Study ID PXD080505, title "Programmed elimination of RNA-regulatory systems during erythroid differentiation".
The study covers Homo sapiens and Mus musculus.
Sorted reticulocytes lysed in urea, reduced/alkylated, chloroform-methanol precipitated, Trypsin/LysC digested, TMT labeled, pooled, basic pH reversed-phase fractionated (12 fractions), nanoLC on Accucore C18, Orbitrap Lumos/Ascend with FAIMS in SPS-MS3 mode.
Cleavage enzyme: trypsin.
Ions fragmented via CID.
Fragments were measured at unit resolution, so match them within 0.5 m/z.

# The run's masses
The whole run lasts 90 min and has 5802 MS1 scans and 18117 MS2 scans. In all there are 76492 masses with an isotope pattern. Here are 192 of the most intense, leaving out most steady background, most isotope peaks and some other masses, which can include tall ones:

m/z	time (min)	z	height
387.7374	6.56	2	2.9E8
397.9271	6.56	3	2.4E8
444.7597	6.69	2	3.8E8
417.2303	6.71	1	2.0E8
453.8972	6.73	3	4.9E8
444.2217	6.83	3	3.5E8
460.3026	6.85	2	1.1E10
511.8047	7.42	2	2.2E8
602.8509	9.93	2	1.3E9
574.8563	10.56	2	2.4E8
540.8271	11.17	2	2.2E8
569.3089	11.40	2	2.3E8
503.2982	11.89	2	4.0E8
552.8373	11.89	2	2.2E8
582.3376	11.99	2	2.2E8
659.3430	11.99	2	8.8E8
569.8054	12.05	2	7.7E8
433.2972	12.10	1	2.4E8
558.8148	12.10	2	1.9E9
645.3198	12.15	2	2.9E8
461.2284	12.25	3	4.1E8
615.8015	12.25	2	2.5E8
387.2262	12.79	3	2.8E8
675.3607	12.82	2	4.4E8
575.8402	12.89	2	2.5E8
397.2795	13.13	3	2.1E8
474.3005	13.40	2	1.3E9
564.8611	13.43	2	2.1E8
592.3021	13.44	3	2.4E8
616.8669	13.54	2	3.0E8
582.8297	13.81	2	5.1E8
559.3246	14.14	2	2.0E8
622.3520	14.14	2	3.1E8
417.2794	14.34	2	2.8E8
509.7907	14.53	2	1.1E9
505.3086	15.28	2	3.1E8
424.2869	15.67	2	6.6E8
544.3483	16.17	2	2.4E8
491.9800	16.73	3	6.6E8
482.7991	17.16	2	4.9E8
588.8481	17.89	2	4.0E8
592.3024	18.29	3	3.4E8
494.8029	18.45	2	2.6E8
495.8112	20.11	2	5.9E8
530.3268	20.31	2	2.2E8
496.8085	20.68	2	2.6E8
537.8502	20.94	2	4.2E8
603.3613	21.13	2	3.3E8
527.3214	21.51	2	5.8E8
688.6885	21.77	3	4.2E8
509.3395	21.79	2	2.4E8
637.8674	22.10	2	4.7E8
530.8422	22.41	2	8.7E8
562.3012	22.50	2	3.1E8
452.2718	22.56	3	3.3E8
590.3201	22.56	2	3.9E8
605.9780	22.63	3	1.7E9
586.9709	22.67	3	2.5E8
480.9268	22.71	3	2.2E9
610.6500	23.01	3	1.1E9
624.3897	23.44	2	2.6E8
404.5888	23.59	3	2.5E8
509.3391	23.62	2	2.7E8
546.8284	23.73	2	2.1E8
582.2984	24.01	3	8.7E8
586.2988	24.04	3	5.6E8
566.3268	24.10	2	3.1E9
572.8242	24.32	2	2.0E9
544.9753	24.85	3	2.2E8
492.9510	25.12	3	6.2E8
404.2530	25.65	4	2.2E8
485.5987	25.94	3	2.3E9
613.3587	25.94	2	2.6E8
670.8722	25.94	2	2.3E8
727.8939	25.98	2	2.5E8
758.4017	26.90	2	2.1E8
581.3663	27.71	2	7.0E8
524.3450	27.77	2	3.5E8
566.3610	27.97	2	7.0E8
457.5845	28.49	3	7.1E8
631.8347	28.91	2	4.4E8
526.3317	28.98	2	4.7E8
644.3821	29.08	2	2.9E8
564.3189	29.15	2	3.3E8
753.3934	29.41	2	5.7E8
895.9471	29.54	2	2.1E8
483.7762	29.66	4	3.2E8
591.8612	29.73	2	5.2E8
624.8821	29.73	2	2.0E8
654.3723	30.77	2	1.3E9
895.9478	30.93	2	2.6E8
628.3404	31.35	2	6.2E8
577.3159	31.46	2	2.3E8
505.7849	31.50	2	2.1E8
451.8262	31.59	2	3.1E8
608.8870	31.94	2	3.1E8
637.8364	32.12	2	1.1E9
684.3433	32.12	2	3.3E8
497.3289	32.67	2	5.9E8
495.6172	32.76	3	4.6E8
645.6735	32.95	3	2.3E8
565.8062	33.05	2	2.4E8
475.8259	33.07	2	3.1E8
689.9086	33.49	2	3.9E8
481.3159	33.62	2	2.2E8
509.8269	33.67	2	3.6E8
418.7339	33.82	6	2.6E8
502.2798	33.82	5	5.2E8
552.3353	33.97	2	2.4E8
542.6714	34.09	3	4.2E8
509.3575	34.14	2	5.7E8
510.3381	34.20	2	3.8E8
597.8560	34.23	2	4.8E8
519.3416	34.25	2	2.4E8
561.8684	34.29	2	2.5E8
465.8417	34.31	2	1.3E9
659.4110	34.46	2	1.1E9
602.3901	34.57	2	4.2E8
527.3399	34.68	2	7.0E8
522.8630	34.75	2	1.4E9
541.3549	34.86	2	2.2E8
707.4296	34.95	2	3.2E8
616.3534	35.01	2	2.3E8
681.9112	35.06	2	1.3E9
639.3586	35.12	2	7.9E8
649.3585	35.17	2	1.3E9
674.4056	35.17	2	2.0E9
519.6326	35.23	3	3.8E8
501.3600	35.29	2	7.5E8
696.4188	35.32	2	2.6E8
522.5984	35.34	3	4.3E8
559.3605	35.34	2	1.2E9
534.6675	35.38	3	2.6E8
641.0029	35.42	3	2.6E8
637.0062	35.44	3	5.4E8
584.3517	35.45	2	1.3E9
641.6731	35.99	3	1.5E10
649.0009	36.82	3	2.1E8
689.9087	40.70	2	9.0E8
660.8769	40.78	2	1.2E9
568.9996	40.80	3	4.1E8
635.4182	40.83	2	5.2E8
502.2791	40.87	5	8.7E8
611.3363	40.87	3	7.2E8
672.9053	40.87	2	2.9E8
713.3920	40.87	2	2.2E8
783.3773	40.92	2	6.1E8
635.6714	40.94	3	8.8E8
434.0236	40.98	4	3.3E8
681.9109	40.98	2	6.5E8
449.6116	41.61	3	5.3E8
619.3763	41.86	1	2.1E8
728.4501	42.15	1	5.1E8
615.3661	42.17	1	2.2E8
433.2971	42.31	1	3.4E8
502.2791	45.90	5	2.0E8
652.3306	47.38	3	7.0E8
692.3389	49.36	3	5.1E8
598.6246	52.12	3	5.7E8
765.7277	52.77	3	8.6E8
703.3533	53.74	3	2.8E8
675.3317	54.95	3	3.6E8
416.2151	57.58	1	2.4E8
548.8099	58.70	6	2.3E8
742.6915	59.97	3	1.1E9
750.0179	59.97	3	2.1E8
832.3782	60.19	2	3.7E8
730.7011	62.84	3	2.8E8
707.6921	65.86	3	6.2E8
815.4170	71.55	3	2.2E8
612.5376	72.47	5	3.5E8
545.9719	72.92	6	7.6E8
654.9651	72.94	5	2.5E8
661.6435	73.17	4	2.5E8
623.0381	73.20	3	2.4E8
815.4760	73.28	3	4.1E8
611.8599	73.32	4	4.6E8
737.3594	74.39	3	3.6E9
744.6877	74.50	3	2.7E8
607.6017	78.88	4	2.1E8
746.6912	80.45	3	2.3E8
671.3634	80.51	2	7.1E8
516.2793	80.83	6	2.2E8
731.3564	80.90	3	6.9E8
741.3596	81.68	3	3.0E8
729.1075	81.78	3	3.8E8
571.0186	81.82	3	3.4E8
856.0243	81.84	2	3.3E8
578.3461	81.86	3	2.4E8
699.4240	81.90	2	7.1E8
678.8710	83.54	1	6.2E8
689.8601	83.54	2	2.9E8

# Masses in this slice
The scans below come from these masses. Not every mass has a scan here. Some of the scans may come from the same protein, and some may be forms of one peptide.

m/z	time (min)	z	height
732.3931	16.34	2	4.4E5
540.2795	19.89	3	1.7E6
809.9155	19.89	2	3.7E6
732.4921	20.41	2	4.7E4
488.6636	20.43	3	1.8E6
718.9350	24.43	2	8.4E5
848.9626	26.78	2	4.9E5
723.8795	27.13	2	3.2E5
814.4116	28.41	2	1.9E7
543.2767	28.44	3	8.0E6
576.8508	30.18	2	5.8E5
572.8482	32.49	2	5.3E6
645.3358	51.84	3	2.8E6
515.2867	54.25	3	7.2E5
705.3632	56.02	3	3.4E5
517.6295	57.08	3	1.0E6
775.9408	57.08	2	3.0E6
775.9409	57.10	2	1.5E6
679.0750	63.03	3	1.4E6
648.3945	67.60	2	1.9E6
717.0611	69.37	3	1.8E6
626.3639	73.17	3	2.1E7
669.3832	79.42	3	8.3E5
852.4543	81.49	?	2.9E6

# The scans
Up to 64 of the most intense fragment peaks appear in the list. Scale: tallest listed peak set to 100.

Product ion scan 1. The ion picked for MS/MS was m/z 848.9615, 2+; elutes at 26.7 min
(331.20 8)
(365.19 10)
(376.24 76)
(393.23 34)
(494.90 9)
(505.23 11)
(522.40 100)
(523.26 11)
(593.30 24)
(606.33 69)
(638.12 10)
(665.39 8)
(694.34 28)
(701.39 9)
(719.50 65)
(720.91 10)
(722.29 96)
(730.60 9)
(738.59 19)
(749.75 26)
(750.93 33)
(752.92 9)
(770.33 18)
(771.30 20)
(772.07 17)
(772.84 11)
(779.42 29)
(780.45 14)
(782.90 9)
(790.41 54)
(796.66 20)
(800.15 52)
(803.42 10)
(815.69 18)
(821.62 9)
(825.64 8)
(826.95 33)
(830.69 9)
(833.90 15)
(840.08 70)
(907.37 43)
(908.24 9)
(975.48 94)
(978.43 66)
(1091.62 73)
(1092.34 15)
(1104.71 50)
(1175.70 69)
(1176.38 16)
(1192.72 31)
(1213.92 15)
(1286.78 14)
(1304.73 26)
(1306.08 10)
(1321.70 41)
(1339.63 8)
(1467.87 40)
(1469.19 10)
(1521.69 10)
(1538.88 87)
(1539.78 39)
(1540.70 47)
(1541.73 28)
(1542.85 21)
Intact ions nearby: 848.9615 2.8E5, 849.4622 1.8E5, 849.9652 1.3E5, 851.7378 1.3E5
Labelled peaks:
m/z 376.24: y1 +K[+229.1629]
m/z 505.23: y2 +E
m/z 606.33: y3 +T
m/z 719.50: y4 +L
m/z 790.41: y5 +A
m/z 975.48: y7 +GQ
m/z 1104.71: y8 +E
m/z 1175.70: y9 +A
m/z 1304.73: y10 +E
m/z 393.23: b1 +[+229.1629]-Y
m/z 522.40: b2 +E
m/z 593.30: b3 +A
m/z 722.29: b4 +E
m/z 779.42: b5 +G
m/z 907.37: b6 +Q
m/z 978.43: b7 +A
m/z 1091.62: b8 +L
m/z 1192.72: b9 +T
m/z 1321.70: b10 +E
m/z 701.39: y4-H2O
m/z 1286.78: y10-H2O
m/z 365.19: a1
m/z 694.34: a4
m/z 840.08: precursor-H2O(2+)
m/z 523.26: b2 iso1
m/z 780.45: b5 iso1
m/z 908.24: b6 iso1
Assignment: [+229.1629]-YEAEGQALTEK[+229.1629] (near certain, 99%)

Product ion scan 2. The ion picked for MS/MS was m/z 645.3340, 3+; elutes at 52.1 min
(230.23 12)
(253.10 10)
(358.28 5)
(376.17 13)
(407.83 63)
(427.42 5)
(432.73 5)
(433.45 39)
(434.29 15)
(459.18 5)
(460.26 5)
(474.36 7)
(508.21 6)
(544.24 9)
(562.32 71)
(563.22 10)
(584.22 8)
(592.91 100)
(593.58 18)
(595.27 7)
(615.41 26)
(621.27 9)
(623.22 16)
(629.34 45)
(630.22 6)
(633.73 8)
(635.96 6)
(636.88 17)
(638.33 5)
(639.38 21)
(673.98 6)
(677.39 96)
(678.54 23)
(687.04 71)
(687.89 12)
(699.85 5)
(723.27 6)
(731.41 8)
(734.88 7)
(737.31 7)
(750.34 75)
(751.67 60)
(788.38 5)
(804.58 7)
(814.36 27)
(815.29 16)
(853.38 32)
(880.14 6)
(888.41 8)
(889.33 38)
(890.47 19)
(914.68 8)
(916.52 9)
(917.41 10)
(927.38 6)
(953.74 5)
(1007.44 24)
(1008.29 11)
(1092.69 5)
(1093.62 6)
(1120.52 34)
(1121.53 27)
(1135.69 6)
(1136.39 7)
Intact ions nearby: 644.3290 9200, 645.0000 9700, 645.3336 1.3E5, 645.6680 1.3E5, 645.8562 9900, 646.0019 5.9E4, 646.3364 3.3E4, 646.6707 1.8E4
Labelled peaks:
m/z 376.17: y1 +K[+229.1629]
m/z 433.45: y2 +G
m/z 562.32: y3 +E
m/z 677.39: y4 +D
m/z 814.36: y5 +H
m/z 407.83: y5(2+)
m/z 927.38: y6 +L
m/z 592.91: y8(2+) +PC[+57.0215]
m/z 804.58: y11(2+) +FFE
m/z 474.36: b2 +[+229.1629]-PF
m/z 621.27: b3 +F
m/z 750.34: b4 +E
m/z 1007.44: b6 +PC[+57.0215]
m/z 1120.52: b7 +L
m/z 629.34: b8(2+) +H
m/z 687.04: b9(2+) +D
m/z 751.67: b10(2+) +E
m/z 358.28: y1-H2O
m/z 544.24: y7(2+) or y3-H2O
m/z 639.38: precursor-H2O(3+)
m/z 434.29: y2 iso1
m/z 563.22: y3 iso1
m/z 678.54: y4 iso1
m/z 815.29: y5 iso1
m/z 1008.29: b6 iso1
m/z 1121.53: b7 iso1
Assignment: [+229.1629]-PFFEPC[+57.0215]LHDEGK[+229.1629] (near certain, 99%)

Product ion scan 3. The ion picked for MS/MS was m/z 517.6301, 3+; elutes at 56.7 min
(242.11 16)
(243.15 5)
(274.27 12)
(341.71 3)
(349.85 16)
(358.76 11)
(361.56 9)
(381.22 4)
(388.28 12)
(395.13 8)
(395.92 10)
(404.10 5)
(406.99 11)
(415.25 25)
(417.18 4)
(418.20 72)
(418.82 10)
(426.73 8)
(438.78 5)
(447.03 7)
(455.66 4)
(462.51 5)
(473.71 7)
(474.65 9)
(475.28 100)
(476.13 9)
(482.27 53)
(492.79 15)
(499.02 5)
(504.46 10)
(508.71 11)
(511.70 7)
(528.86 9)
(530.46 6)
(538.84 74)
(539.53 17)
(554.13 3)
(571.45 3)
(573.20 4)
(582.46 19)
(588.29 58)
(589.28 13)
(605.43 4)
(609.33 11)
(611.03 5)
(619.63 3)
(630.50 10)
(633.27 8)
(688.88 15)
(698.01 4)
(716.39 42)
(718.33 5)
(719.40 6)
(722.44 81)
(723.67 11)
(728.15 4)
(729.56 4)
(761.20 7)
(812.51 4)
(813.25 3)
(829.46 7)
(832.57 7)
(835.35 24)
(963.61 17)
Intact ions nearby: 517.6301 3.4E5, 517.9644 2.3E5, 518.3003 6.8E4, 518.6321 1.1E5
Labelled peaks:
m/z 274.27: y2 +VR
m/z 388.28: y3 +N
m/z 475.28: y4 +S
m/z 588.29: y5 +I
m/z 716.39: y6 +Q
m/z 358.76: y6(2+)
m/z 829.46: y7 +L
m/z 415.25: y7(2+)
m/z 609.33: b3 +[+229.1629]-ESY
m/z 722.44: b4 +I
m/z 835.35: b5 +L
m/z 963.61: b6 +Q
m/z 482.27: b6(2+)
m/z 538.84: b7(2+) +I
m/z 582.46: b8(2+) +S
m/z 688.88: b10(2+) +NV
m/z 349.85: y6-H2O(2+)
m/z 812.51: y7-NH3
m/z 630.50: b9-H2O(2+)
m/z 418.20: b5(2+) or a2
m/z 476.13: y4 iso1
m/z 589.28: y5 iso1
Assignment: [+229.1629]-ESYILQISNVR (near certain, 99%)

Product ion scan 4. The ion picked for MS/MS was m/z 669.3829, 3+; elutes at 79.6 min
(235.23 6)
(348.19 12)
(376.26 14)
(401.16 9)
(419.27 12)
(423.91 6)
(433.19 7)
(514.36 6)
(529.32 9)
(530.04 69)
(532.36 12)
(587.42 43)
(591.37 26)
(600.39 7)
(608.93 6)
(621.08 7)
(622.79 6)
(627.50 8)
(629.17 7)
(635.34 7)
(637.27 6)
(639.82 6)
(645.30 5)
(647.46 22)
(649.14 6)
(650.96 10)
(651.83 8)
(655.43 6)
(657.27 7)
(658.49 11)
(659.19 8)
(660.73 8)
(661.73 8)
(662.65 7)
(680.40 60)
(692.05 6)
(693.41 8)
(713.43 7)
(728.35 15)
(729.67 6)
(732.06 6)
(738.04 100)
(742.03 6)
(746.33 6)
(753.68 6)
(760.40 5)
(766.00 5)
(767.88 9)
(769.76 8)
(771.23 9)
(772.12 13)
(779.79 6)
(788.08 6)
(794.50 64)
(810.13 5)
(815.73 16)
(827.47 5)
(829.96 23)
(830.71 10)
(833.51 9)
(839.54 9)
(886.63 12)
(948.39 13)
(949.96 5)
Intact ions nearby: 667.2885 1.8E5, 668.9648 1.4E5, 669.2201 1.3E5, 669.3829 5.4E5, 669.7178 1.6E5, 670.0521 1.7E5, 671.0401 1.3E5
Labelled peaks:
m/z 376.26: y1 +K[+229.1629]
m/z 587.42: y6(2+)
m/z 680.40: y7(2+) +W
m/z 738.04: y8(2+) +D
m/z 794.50: y9(2+) +L
m/z 829.96: y10(2+) +A
m/z 886.63: y11(2+) +L
m/z 591.37: y11(3+)
m/z 235.23: b2 +SF
m/z 348.19: b3 +L
m/z 419.27: b4 +A
m/z 532.36: b5 +L
m/z 647.46: b6 +D
m/z 833.51: b7 +W
m/z 948.39: b8 +D
m/z 401.16: b4-H2O
m/z 530.04: y5(2+) or y9(3+)
Assignment: SFLALDWDPDLK[+229.1629]K[+229.1629] (near certain, 99%)

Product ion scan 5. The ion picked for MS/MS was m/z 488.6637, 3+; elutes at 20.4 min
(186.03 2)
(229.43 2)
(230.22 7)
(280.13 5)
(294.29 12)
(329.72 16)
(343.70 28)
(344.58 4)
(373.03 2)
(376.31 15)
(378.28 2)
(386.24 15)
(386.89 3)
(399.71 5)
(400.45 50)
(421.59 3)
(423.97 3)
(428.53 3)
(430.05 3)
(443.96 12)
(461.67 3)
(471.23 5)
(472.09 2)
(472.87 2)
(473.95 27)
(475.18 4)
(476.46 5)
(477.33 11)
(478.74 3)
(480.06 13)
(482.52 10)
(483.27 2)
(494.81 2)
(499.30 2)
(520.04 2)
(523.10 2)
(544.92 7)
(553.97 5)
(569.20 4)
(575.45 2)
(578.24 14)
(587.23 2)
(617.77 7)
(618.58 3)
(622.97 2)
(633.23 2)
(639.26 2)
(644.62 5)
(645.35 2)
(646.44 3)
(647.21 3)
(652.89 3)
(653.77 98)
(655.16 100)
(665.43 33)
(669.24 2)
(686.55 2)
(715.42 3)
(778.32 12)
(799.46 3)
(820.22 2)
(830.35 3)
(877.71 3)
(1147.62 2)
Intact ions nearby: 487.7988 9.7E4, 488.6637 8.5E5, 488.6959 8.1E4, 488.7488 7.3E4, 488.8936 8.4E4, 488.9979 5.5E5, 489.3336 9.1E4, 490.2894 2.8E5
Labelled peaks:
m/z 376.31: y1 +K[+229.1629]
m/z 477.33: y2 +T
m/z 578.24: y3 +T
m/z 665.43: y4 +S
m/z 778.32: y5 +I
m/z 877.71: y6 +V
m/z 294.29: b1(2+) +[+229.1629]-K[+229.1629]
m/z 686.55: b2 +V
m/z 343.70: b2(2+)
m/z 799.46: b3 +I
m/z 400.45: b3(2+)
m/z 443.96: b4(2+) +S
m/z 544.92: b6(2+) +TT
Assignment: [+229.1629]-K[+229.1629]VISTTK[+229.1629] (very likely, 90%) / [+229.1629]-K[+229.1629]VLSTTK[+229.1629] (long shot, 10%)
I/L variants: identical fragment masses.

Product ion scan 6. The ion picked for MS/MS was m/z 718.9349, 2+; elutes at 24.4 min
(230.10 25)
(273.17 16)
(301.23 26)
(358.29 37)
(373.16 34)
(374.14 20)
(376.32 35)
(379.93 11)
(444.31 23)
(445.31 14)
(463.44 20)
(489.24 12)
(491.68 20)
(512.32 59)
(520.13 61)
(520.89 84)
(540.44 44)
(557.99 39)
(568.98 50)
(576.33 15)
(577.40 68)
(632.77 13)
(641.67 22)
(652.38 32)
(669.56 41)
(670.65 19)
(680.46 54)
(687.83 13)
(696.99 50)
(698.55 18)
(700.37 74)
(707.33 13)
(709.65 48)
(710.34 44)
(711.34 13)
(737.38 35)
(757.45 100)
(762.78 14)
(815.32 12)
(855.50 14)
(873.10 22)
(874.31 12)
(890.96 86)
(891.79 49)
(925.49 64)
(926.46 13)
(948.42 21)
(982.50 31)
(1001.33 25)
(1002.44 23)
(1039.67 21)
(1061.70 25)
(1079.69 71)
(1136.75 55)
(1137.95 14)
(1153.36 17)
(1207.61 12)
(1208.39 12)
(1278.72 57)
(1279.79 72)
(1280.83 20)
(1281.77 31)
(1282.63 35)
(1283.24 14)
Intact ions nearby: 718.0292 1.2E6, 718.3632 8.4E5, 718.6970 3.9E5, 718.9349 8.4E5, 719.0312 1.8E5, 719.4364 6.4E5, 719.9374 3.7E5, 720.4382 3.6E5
Labelled peaks:
m/z 376.32: y1 +K[+229.1629]
m/z 489.24: y2 +L
m/z 700.37: y4 +PN
m/z 757.45: y5 +G
m/z 925.49: y7 +PA
m/z 463.44: y7(2+)
m/z 982.50: y8 +G
m/z 1079.69: y9 +P
m/z 540.44: y9(2+)
m/z 1136.75: y10 +G
m/z 568.98: y10(2+)
m/z 301.23: b1 +[+229.1629]-A
m/z 358.29: b2 +G
m/z 512.32: b4 +PG
m/z 680.46: b6 +PA
m/z 737.38: b7 +G
m/z 948.42: b9 +PN
m/z 1061.70: b10 +L
m/z 273.17: a1
m/z 710.34: precursor-H2O(2+)
m/z 926.46: y7 iso1
Assignment: [+229.1629]-AGPGPAGPNLK[+229.1629] (near certain, 99%)

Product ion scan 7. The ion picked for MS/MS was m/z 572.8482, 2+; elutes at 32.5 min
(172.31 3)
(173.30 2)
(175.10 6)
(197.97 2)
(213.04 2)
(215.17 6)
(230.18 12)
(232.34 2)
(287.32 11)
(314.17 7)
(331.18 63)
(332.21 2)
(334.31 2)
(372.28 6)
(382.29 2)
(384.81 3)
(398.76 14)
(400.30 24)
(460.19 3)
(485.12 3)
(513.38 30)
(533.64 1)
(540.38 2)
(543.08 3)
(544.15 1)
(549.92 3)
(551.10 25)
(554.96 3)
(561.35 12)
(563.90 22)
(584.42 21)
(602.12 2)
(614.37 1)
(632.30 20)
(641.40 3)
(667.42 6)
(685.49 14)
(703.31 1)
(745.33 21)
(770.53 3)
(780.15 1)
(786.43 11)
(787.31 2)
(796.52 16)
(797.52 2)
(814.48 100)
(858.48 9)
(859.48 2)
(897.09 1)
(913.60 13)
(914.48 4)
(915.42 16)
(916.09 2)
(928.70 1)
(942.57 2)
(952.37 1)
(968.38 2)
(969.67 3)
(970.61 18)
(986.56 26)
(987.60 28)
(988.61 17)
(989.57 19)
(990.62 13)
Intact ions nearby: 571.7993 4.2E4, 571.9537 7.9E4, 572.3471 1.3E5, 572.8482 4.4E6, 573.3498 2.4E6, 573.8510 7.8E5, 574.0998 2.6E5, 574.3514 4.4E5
Labelled peaks:
m/z 175.10: y1 +R
m/z 331.18: y3 +VG
m/z 460.19: y4 +E
m/z 561.35: y5 +T
m/z 632.30: y6 +A
m/z 745.33: y7 +L
m/z 858.48: y8 +L
m/z 287.32: b1 +[+229.1629]-G
m/z 400.30: b2 +L
m/z 513.38: b3 +L
m/z 584.42: b4 +A
m/z 685.49: b5 +T
m/z 814.48: b6 +E
m/z 913.60: b7 +V
m/z 970.61: b8 +G
m/z 215.17: y2-NH3
m/z 314.17: y3-NH3
m/z 382.29: b2-H2O
m/z 667.42: b5-H2O
m/z 796.52: b6-H2O
m/z 372.28: a2
m/z 563.90: precursor-H2O(2+)
m/z 797.52: b6-H2O iso1
m/z 859.48: y8 iso1
m/z 914.48: b7 iso1
Assignment: [+229.1629]-GLLATEVGR (near certain, 99%)

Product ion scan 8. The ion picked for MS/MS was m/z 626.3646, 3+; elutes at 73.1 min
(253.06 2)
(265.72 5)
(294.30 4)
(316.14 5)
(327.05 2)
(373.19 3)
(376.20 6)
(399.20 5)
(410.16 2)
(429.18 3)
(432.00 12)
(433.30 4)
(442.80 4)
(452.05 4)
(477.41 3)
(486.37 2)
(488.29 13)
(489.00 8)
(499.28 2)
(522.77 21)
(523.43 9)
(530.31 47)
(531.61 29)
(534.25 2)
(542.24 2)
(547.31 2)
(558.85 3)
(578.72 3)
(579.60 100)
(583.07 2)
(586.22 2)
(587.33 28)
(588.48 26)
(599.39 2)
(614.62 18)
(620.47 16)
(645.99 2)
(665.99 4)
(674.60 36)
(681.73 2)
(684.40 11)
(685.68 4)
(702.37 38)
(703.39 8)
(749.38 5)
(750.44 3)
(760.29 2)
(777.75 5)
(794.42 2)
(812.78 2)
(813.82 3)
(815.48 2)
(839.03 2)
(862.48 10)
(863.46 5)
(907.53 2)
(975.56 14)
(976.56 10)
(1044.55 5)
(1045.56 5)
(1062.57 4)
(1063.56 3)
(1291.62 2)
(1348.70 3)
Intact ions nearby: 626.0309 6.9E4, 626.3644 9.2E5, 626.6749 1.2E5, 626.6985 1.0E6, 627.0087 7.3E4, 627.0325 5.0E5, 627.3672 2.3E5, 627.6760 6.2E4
Labelled peaks:
m/z 376.20: y1 +K[+229.1629]
m/z 433.30: y2 +G
m/z 530.31: y3 +P
m/z 265.72: y3(2+)
m/z 587.33: y4 +G
m/z 294.30: y4(2+)
m/z 702.37: y5 +D
m/z 815.48: y6 +I
m/z 749.38: b4
m/z 862.48: b5 +L
m/z 432.00: b5(2+)
m/z 975.56: b6 +L
m/z 488.29: b6(2+)
m/z 1062.57: b7 +S
m/z 531.61: b7(2+)
m/z 645.99: b9(2+) +ID
m/z 674.60: b10(2+) +G
m/z 684.40: y5-H2O
m/z 399.20: y6-H2O(2+)
m/z 442.80: y7-H2O(2+)
m/z 1044.55: b7-H2O
m/z 522.77: b7-H2O(2+)
m/z 579.60: b8-H2O(2+)
m/z 620.47: precursor-H2O(3+)
m/z 703.39: y5 iso1
m/z 863.46: b5 iso1
m/z 976.56: b6 iso1
m/z 1063.56: b7 iso1
Assignment: [+229.1629]-ENYILLSIDGPGK[+229.1629] (near certain, 99%)

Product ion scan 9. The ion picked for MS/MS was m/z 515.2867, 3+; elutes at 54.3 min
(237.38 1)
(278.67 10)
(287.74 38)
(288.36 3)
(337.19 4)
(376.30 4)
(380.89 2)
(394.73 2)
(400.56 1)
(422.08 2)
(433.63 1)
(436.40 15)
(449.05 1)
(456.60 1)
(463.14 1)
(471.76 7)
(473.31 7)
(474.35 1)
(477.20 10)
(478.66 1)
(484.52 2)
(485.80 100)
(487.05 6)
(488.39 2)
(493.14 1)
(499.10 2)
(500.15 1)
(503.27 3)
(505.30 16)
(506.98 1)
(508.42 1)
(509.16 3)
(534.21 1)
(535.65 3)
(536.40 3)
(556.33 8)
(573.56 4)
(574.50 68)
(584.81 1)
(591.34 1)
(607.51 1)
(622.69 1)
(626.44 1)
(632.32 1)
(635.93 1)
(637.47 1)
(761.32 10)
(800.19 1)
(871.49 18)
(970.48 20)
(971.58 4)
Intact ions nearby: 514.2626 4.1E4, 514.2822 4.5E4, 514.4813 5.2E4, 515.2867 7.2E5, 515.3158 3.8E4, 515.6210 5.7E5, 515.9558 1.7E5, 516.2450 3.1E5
Labelled peaks:
m/z 376.30: y1 +K[+229.1629]
m/z 574.50: y3 +PT
m/z 287.74: y3(2+)
m/z 337.19: y4(2+) +V
m/z 871.49: b8
m/z 436.40: b8(2+)
m/z 970.48: b9 +V
m/z 485.80: b9(2+)
m/z 556.33: y3-H2O
m/z 477.20: y2 or y11(3+)
m/z 971.58: b9 iso1
Assignment: DHPFGFVAVPTK[+229.1629] (near certain, 99%)

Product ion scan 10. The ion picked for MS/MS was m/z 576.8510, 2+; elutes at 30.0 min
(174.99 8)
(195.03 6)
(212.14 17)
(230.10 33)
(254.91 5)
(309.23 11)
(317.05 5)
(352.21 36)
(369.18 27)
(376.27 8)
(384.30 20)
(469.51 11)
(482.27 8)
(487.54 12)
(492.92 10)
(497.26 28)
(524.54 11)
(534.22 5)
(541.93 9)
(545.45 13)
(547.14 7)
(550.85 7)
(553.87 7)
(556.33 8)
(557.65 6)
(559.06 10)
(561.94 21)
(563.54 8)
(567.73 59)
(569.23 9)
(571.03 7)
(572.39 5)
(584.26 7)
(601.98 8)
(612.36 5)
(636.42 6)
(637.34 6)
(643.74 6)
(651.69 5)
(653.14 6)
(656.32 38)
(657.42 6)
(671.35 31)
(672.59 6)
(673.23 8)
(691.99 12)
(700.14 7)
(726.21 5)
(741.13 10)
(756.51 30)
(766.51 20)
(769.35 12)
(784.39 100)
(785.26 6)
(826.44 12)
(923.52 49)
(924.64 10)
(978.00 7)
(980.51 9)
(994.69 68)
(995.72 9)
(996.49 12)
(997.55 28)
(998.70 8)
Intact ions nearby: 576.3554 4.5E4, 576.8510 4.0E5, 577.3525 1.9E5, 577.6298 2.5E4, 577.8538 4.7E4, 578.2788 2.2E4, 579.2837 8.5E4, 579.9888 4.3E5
Labelled peaks:
m/z 174.99: y1 +R
m/z 369.18: y3 +PP
m/z 482.27: y4 +L
m/z 569.23: y5 +S
m/z 656.32: y6 +S
m/z 769.35: y7 +L
m/z 826.44: y8 +G
m/z 384.30: b2 +[+229.1629]-PG
m/z 497.26: b3 +L
m/z 584.26: b4 +S
m/z 671.35: b5 +S
m/z 784.39: b6 +L
m/z 766.51: b6-H2O
m/z 556.33: a4
m/z 567.73: precursor-H2O(2+)
m/z 657.42: y6 iso1
m/z 785.26: b6 iso1
Assignment: [+229.1629]-PGLSSLPPR (near certain, 99%)

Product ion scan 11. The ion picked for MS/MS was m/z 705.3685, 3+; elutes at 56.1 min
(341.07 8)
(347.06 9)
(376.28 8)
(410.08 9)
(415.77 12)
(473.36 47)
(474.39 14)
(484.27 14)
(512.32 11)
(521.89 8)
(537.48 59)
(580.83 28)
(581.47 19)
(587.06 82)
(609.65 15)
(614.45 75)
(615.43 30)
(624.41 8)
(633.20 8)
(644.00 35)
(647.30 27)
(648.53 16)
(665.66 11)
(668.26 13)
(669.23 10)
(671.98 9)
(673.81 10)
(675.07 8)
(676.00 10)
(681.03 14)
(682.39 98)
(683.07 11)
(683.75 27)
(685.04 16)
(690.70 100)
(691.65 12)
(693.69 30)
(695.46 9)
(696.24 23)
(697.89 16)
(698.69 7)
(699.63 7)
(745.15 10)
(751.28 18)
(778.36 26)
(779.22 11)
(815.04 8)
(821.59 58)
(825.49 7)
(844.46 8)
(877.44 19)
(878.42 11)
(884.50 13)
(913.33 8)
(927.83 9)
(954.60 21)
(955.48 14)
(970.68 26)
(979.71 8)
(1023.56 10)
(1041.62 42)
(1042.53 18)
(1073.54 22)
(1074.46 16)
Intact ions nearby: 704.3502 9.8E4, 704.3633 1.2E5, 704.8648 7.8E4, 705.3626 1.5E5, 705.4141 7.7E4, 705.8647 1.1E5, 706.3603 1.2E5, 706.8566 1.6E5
Labelled peaks:
m/z 347.06: y3 +GDR
m/z 484.27: y4 +H
m/z 647.30: y5 +Y
m/z 778.36: y6 +M
m/z 877.44: y7 +V
m/z 1073.54: y9 +PV
m/z 537.48: y9(2+)
m/z 580.83: y10(2+) +S
m/z 673.81: y12(2+) +GE
m/z 614.45: b4
m/z 825.49: b7 +PGG
m/z 954.60: b8 +E
m/z 1041.62: b9 +S
m/z 884.50: b15(2+)
m/z 913.33: b16(2+) +G
m/z 970.68: b17(2+) +D
m/z 1023.56: b9-H2O
m/z 512.32: b9-H2O(2+)
m/z 473.36: a3
m/z 699.63: precursor-H2O(3+)
m/z 615.43: b4 iso1
m/z 779.22: y6 iso1
m/z 878.42: y7 iso1
m/z 955.48: b8 iso1
m/z 1042.53: b9 iso1
m/z 1074.46: y9 iso1
Assignment: [+229.1629]-LTGLPGGESPVVMYHGDR (near certain, 99%)

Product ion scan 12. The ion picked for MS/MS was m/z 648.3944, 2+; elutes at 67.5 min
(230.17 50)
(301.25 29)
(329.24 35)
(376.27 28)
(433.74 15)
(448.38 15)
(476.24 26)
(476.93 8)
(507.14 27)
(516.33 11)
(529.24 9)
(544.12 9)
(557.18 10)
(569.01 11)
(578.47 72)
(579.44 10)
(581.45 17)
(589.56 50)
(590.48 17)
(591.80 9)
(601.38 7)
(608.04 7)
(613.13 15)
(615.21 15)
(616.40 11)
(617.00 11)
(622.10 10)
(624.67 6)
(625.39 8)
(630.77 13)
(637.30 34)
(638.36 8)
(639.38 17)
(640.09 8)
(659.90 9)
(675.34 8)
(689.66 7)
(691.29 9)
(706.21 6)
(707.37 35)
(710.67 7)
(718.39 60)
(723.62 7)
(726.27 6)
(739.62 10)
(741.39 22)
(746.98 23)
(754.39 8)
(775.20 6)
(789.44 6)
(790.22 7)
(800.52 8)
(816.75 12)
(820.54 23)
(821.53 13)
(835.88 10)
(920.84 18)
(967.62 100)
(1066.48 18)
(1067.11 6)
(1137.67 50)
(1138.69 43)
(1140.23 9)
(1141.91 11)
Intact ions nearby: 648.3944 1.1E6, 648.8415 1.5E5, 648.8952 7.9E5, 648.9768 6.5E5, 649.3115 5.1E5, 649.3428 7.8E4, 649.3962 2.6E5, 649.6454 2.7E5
Labelled peaks:
m/z 376.27: y1 +K[+229.1629]
m/z 507.14: y2 +M
m/z 578.47: y3 +A
m/z 707.37: y4 +E
m/z 820.54: y5 +L
m/z 967.62: y6 +F
m/z 329.24: b1 +[+229.1629]-V
m/z 476.24: b2 +F
m/z 589.56: b3 +L
m/z 718.39: b4 +E
m/z 789.44: b5 +A
m/z 301.25: a1
m/z 448.38: a2
m/z 639.38: precursor-H2O(2+)
m/z 579.44: y3 iso1
m/z 590.48: b3 iso1
m/z 821.53: y5 iso1
Assignment: [+229.1629]-VFLEAMK[+229.1629] (near certain, 99%)

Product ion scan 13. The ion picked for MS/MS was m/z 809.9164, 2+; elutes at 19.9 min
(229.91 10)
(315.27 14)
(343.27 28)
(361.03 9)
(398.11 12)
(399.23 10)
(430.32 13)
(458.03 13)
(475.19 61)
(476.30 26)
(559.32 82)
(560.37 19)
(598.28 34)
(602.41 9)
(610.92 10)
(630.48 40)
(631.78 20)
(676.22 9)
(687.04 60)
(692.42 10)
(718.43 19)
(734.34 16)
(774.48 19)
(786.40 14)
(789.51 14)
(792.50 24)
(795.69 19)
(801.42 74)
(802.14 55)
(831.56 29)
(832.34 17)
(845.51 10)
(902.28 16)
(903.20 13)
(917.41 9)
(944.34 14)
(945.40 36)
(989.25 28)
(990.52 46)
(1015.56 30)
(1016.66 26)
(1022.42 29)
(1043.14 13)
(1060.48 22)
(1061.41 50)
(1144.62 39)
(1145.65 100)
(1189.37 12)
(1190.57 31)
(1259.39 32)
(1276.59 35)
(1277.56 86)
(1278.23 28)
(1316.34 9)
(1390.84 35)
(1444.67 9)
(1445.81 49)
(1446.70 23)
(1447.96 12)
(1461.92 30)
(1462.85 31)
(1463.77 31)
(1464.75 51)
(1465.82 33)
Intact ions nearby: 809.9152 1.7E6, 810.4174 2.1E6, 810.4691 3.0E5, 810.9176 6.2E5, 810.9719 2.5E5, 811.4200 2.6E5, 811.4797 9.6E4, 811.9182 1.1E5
Labelled peaks:
m/z 475.19: y4
m/z 845.51: y8
m/z 1060.48: y11 +ASG
m/z 1276.59: y13 +SE
m/z 343.27: b1 +[+229.1629]-L
m/z 430.32: b2 +S
m/z 559.32: b3 +E
m/z 630.48: b4 +A
m/z 774.48: b6 +SG
m/z 831.56: b7 +G
m/z 1015.56: b9 +LA
m/z 1144.62: b10 +E
m/z 1444.67: b13 +NGE
m/z 315.27: a1
m/z 602.41: a4
m/z 476.30: y4 iso1
m/z 560.37: b3 iso1
Assignment: [+229.1629]-LSEASGGLAENGER (near certain, 99%)

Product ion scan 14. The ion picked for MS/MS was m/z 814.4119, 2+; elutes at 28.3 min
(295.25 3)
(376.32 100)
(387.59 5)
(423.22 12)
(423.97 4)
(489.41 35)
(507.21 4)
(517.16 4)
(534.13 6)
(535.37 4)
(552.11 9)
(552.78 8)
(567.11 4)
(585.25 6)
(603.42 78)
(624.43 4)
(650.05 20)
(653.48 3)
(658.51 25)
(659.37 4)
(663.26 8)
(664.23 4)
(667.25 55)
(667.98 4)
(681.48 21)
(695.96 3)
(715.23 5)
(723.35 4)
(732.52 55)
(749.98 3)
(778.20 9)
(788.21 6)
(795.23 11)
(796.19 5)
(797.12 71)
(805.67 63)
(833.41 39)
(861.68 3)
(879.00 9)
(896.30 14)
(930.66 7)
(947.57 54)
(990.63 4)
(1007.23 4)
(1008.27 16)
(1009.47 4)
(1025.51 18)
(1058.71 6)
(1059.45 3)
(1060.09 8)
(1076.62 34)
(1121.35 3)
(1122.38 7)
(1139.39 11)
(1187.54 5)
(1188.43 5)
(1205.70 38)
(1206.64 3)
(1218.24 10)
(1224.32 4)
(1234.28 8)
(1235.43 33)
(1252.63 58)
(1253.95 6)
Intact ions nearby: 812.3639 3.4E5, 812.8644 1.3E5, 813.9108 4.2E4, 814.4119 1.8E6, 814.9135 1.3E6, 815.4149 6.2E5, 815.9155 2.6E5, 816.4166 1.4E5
Labelled peaks:
m/z 376.32: y1 +K[+229.1629]
m/z 489.41: y2 +L
m/z 603.42: y3 +N
m/z 732.52: y4 +E
m/z 833.41: y5 +T
m/z 947.57: y6 +N
m/z 1076.62: y7 +E
m/z 1205.70: y8 +E
m/z 667.25: y9(2+) +Q
m/z 295.25: b2 +FF
m/z 423.22: b3 +Q
m/z 552.11: b4 +E
m/z 681.48: b5 +E
m/z 795.23: b6 +N
m/z 896.30: b7 +T
m/z 1025.51: b8 +E
m/z 1139.39: b9 +N
m/z 1252.63: b10 +L
m/z 1058.71: y7-H2O
m/z 658.51: y9-H2O(2+)
m/z 663.26: b5-H2O
m/z 1122.38: b9-NH3
m/z 805.67: precursor-H2O(2+)
m/z 796.19: b6 iso1
m/z 1206.64: y8 iso1
Assignment: FFQEENTENLK[+229.1629] (near certain, 99%)

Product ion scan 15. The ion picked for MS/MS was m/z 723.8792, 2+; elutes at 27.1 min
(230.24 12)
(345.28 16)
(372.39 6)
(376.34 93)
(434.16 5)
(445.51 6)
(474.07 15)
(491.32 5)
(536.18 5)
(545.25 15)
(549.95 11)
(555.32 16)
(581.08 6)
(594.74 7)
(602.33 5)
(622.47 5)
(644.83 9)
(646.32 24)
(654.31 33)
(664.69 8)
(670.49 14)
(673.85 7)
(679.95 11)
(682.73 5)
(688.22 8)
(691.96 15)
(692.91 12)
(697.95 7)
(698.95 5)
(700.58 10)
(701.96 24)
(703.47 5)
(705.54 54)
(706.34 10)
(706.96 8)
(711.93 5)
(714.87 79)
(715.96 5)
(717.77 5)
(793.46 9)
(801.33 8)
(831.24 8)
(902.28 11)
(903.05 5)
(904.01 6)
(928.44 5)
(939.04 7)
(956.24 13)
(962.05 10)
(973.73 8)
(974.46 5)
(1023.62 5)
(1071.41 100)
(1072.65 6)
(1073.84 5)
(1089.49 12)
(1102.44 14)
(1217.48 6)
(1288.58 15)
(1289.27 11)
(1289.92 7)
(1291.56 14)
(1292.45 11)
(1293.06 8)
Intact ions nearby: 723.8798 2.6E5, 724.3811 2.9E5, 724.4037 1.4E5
Labelled peaks:
m/z 376.34: y1 +K[+229.1629]
m/z 491.32: y2 +D
m/z 654.31: y3 +Y
m/z 801.33: y4 +F
m/z 902.28: y5 +T
m/z 1102.44: y7 +EA
m/z 345.28: b1 +[+229.1629]-D
m/z 474.07: b2 +E
m/z 545.25: b3 +A
m/z 646.32: b4 +T
m/z 793.46: b5 +F
m/z 956.24: b6 +Y
m/z 1071.41: b7 +D
m/z 928.44: a6
m/z 714.87: precursor-H2O(2+)
Assignment: [+229.1629]-DEATFYDK[+229.1629] (near certain, 99%)

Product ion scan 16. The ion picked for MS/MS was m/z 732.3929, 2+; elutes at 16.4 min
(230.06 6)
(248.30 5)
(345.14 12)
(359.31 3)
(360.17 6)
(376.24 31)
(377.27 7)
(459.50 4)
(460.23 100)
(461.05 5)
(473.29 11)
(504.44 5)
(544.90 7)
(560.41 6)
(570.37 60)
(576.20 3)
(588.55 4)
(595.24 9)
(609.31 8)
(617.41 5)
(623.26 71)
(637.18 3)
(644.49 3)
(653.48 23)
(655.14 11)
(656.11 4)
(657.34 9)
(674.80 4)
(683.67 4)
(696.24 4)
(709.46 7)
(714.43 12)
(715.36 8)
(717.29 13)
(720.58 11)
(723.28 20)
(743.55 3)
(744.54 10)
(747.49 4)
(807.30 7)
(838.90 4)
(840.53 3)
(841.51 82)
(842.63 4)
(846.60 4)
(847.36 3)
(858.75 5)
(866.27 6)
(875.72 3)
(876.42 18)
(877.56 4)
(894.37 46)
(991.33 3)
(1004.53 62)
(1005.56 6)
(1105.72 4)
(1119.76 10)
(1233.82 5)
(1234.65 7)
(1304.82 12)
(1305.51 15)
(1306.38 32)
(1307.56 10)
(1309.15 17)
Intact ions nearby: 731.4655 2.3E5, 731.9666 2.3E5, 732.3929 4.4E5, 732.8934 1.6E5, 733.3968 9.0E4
Labelled peaks:
m/z 376.24: y1 +K[+229.1629]
m/z 473.29: y2 +P
m/z 570.37: y3 +P
m/z 657.34: y4 +S
m/z 744.54: y5 +S
m/z 841.51: y6 +P
m/z 1004.53: y7 +Y
m/z 1119.76: y8 +D
m/z 560.41: y8(2+)
m/z 345.14: b1 +[+229.1629]-D
m/z 460.23: b2 +D
m/z 623.26: b3 +Y
m/z 807.30: b5 +PS
m/z 894.37: b6 +S
m/z 991.33: b7 +P
m/z 359.31: y1-NH3
m/z 876.42: b6-H2O
m/z 595.24: a3
m/z 723.28: precursor-H2O(2+)
m/z 377.27: y1 iso1
m/z 461.05: b2 iso1
m/z 842.63: y6 iso1
m/z 877.56: b6-H2O iso1
m/z 1005.56: y7 iso1
Assignment: [+229.1629]-DDYPSSPPK[+229.1629] (near certain, 99%)

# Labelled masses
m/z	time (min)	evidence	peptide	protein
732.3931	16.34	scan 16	[+229.1629]-DDYPSSPPK[+229.1629]	Ube2i
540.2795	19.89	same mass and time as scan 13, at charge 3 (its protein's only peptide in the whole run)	[+229.1629]-LSEASGGLAENGER	Zc3h15 (rests on one peptide)
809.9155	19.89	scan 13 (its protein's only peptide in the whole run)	[+229.1629]-LSEASGGLAENGER	Zc3h15 (rests on one peptide)
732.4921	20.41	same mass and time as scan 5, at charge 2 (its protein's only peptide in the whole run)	[+229.1629]-K[+229.1629]VISTTK[+229.1629]	Rida (or a close relative) (rests on one peptide)
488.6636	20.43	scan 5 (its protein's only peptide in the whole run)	[+229.1629]-K[+229.1629]VISTTK[+229.1629]	Rida (or a close relative) (rests on one peptide)
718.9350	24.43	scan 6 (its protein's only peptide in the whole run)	[+229.1629]-AGPGPAGPNLK[+229.1629]	Asb1 (rests on one peptide)
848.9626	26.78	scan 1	[+229.1629]-YEAEGQALTEK[+229.1629]	Bicd2
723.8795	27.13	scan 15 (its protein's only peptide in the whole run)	[+229.1629]-DEATFYDK[+229.1629]	Mknk1 (rests on one peptide)
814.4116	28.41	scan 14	FFQEENTENLK[+229.1629]	Psmd12
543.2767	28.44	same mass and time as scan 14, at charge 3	FFQEENTENLK[+229.1629]	Psmd12
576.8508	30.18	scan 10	[+229.1629]-PGLSSLPPR	Atxn2l
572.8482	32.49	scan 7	[+229.1629]-GLLATEVGR	Bicd2
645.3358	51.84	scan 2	[+229.1629]-PFFEPC[+57.0215]LHDEGK[+229.1629]	Ermap
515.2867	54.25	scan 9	DHPFGFVAVPTK[+229.1629]	Ube2i
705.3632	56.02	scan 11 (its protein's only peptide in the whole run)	[+229.1629]-LTGLPGGESPVVMYHGDR	Ap4m1 (rests on one peptide)
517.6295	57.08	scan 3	[+229.1629]-ESYILQISNVR	Ermap
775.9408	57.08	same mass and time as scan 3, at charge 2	[+229.1629]-ESYILQISNVR	Ermap
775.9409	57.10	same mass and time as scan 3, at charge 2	[+229.1629]-ESYILQISNVR	Ermap
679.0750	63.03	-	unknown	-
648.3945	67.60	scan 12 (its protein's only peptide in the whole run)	[+229.1629]-VFLEAMK[+229.1629]	Tgtp1 (rests on one peptide)
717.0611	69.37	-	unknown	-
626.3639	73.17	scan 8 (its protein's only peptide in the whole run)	[+229.1629]-ENYILLSIDGPGK[+229.1629]	Phykpl (rests on one peptide)
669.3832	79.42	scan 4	SFLALDWDPDLK[+229.1629]K[+229.1629]	Usp15
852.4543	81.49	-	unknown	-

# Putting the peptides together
- Scans 1 and 7: 2 peptides of Protein bicaudal D homolog 2 (Bicd2, Q921C5). These scans cover residues 476-486 and 585-593 of its 820 residues.
- Scans 2 and 3: 2 peptides of Erythroid membrane-associated protein (Ermap, Q9JLN5). These scans cover residues 104-114 and 484-495 of its 566 residues.
- Scans 9 and 16: 2 peptides of SUMO-conjugating enzyme UBC9 (Ube2i, P63280). These scans cover residues 19-30 and 66-74 of its 158 residues.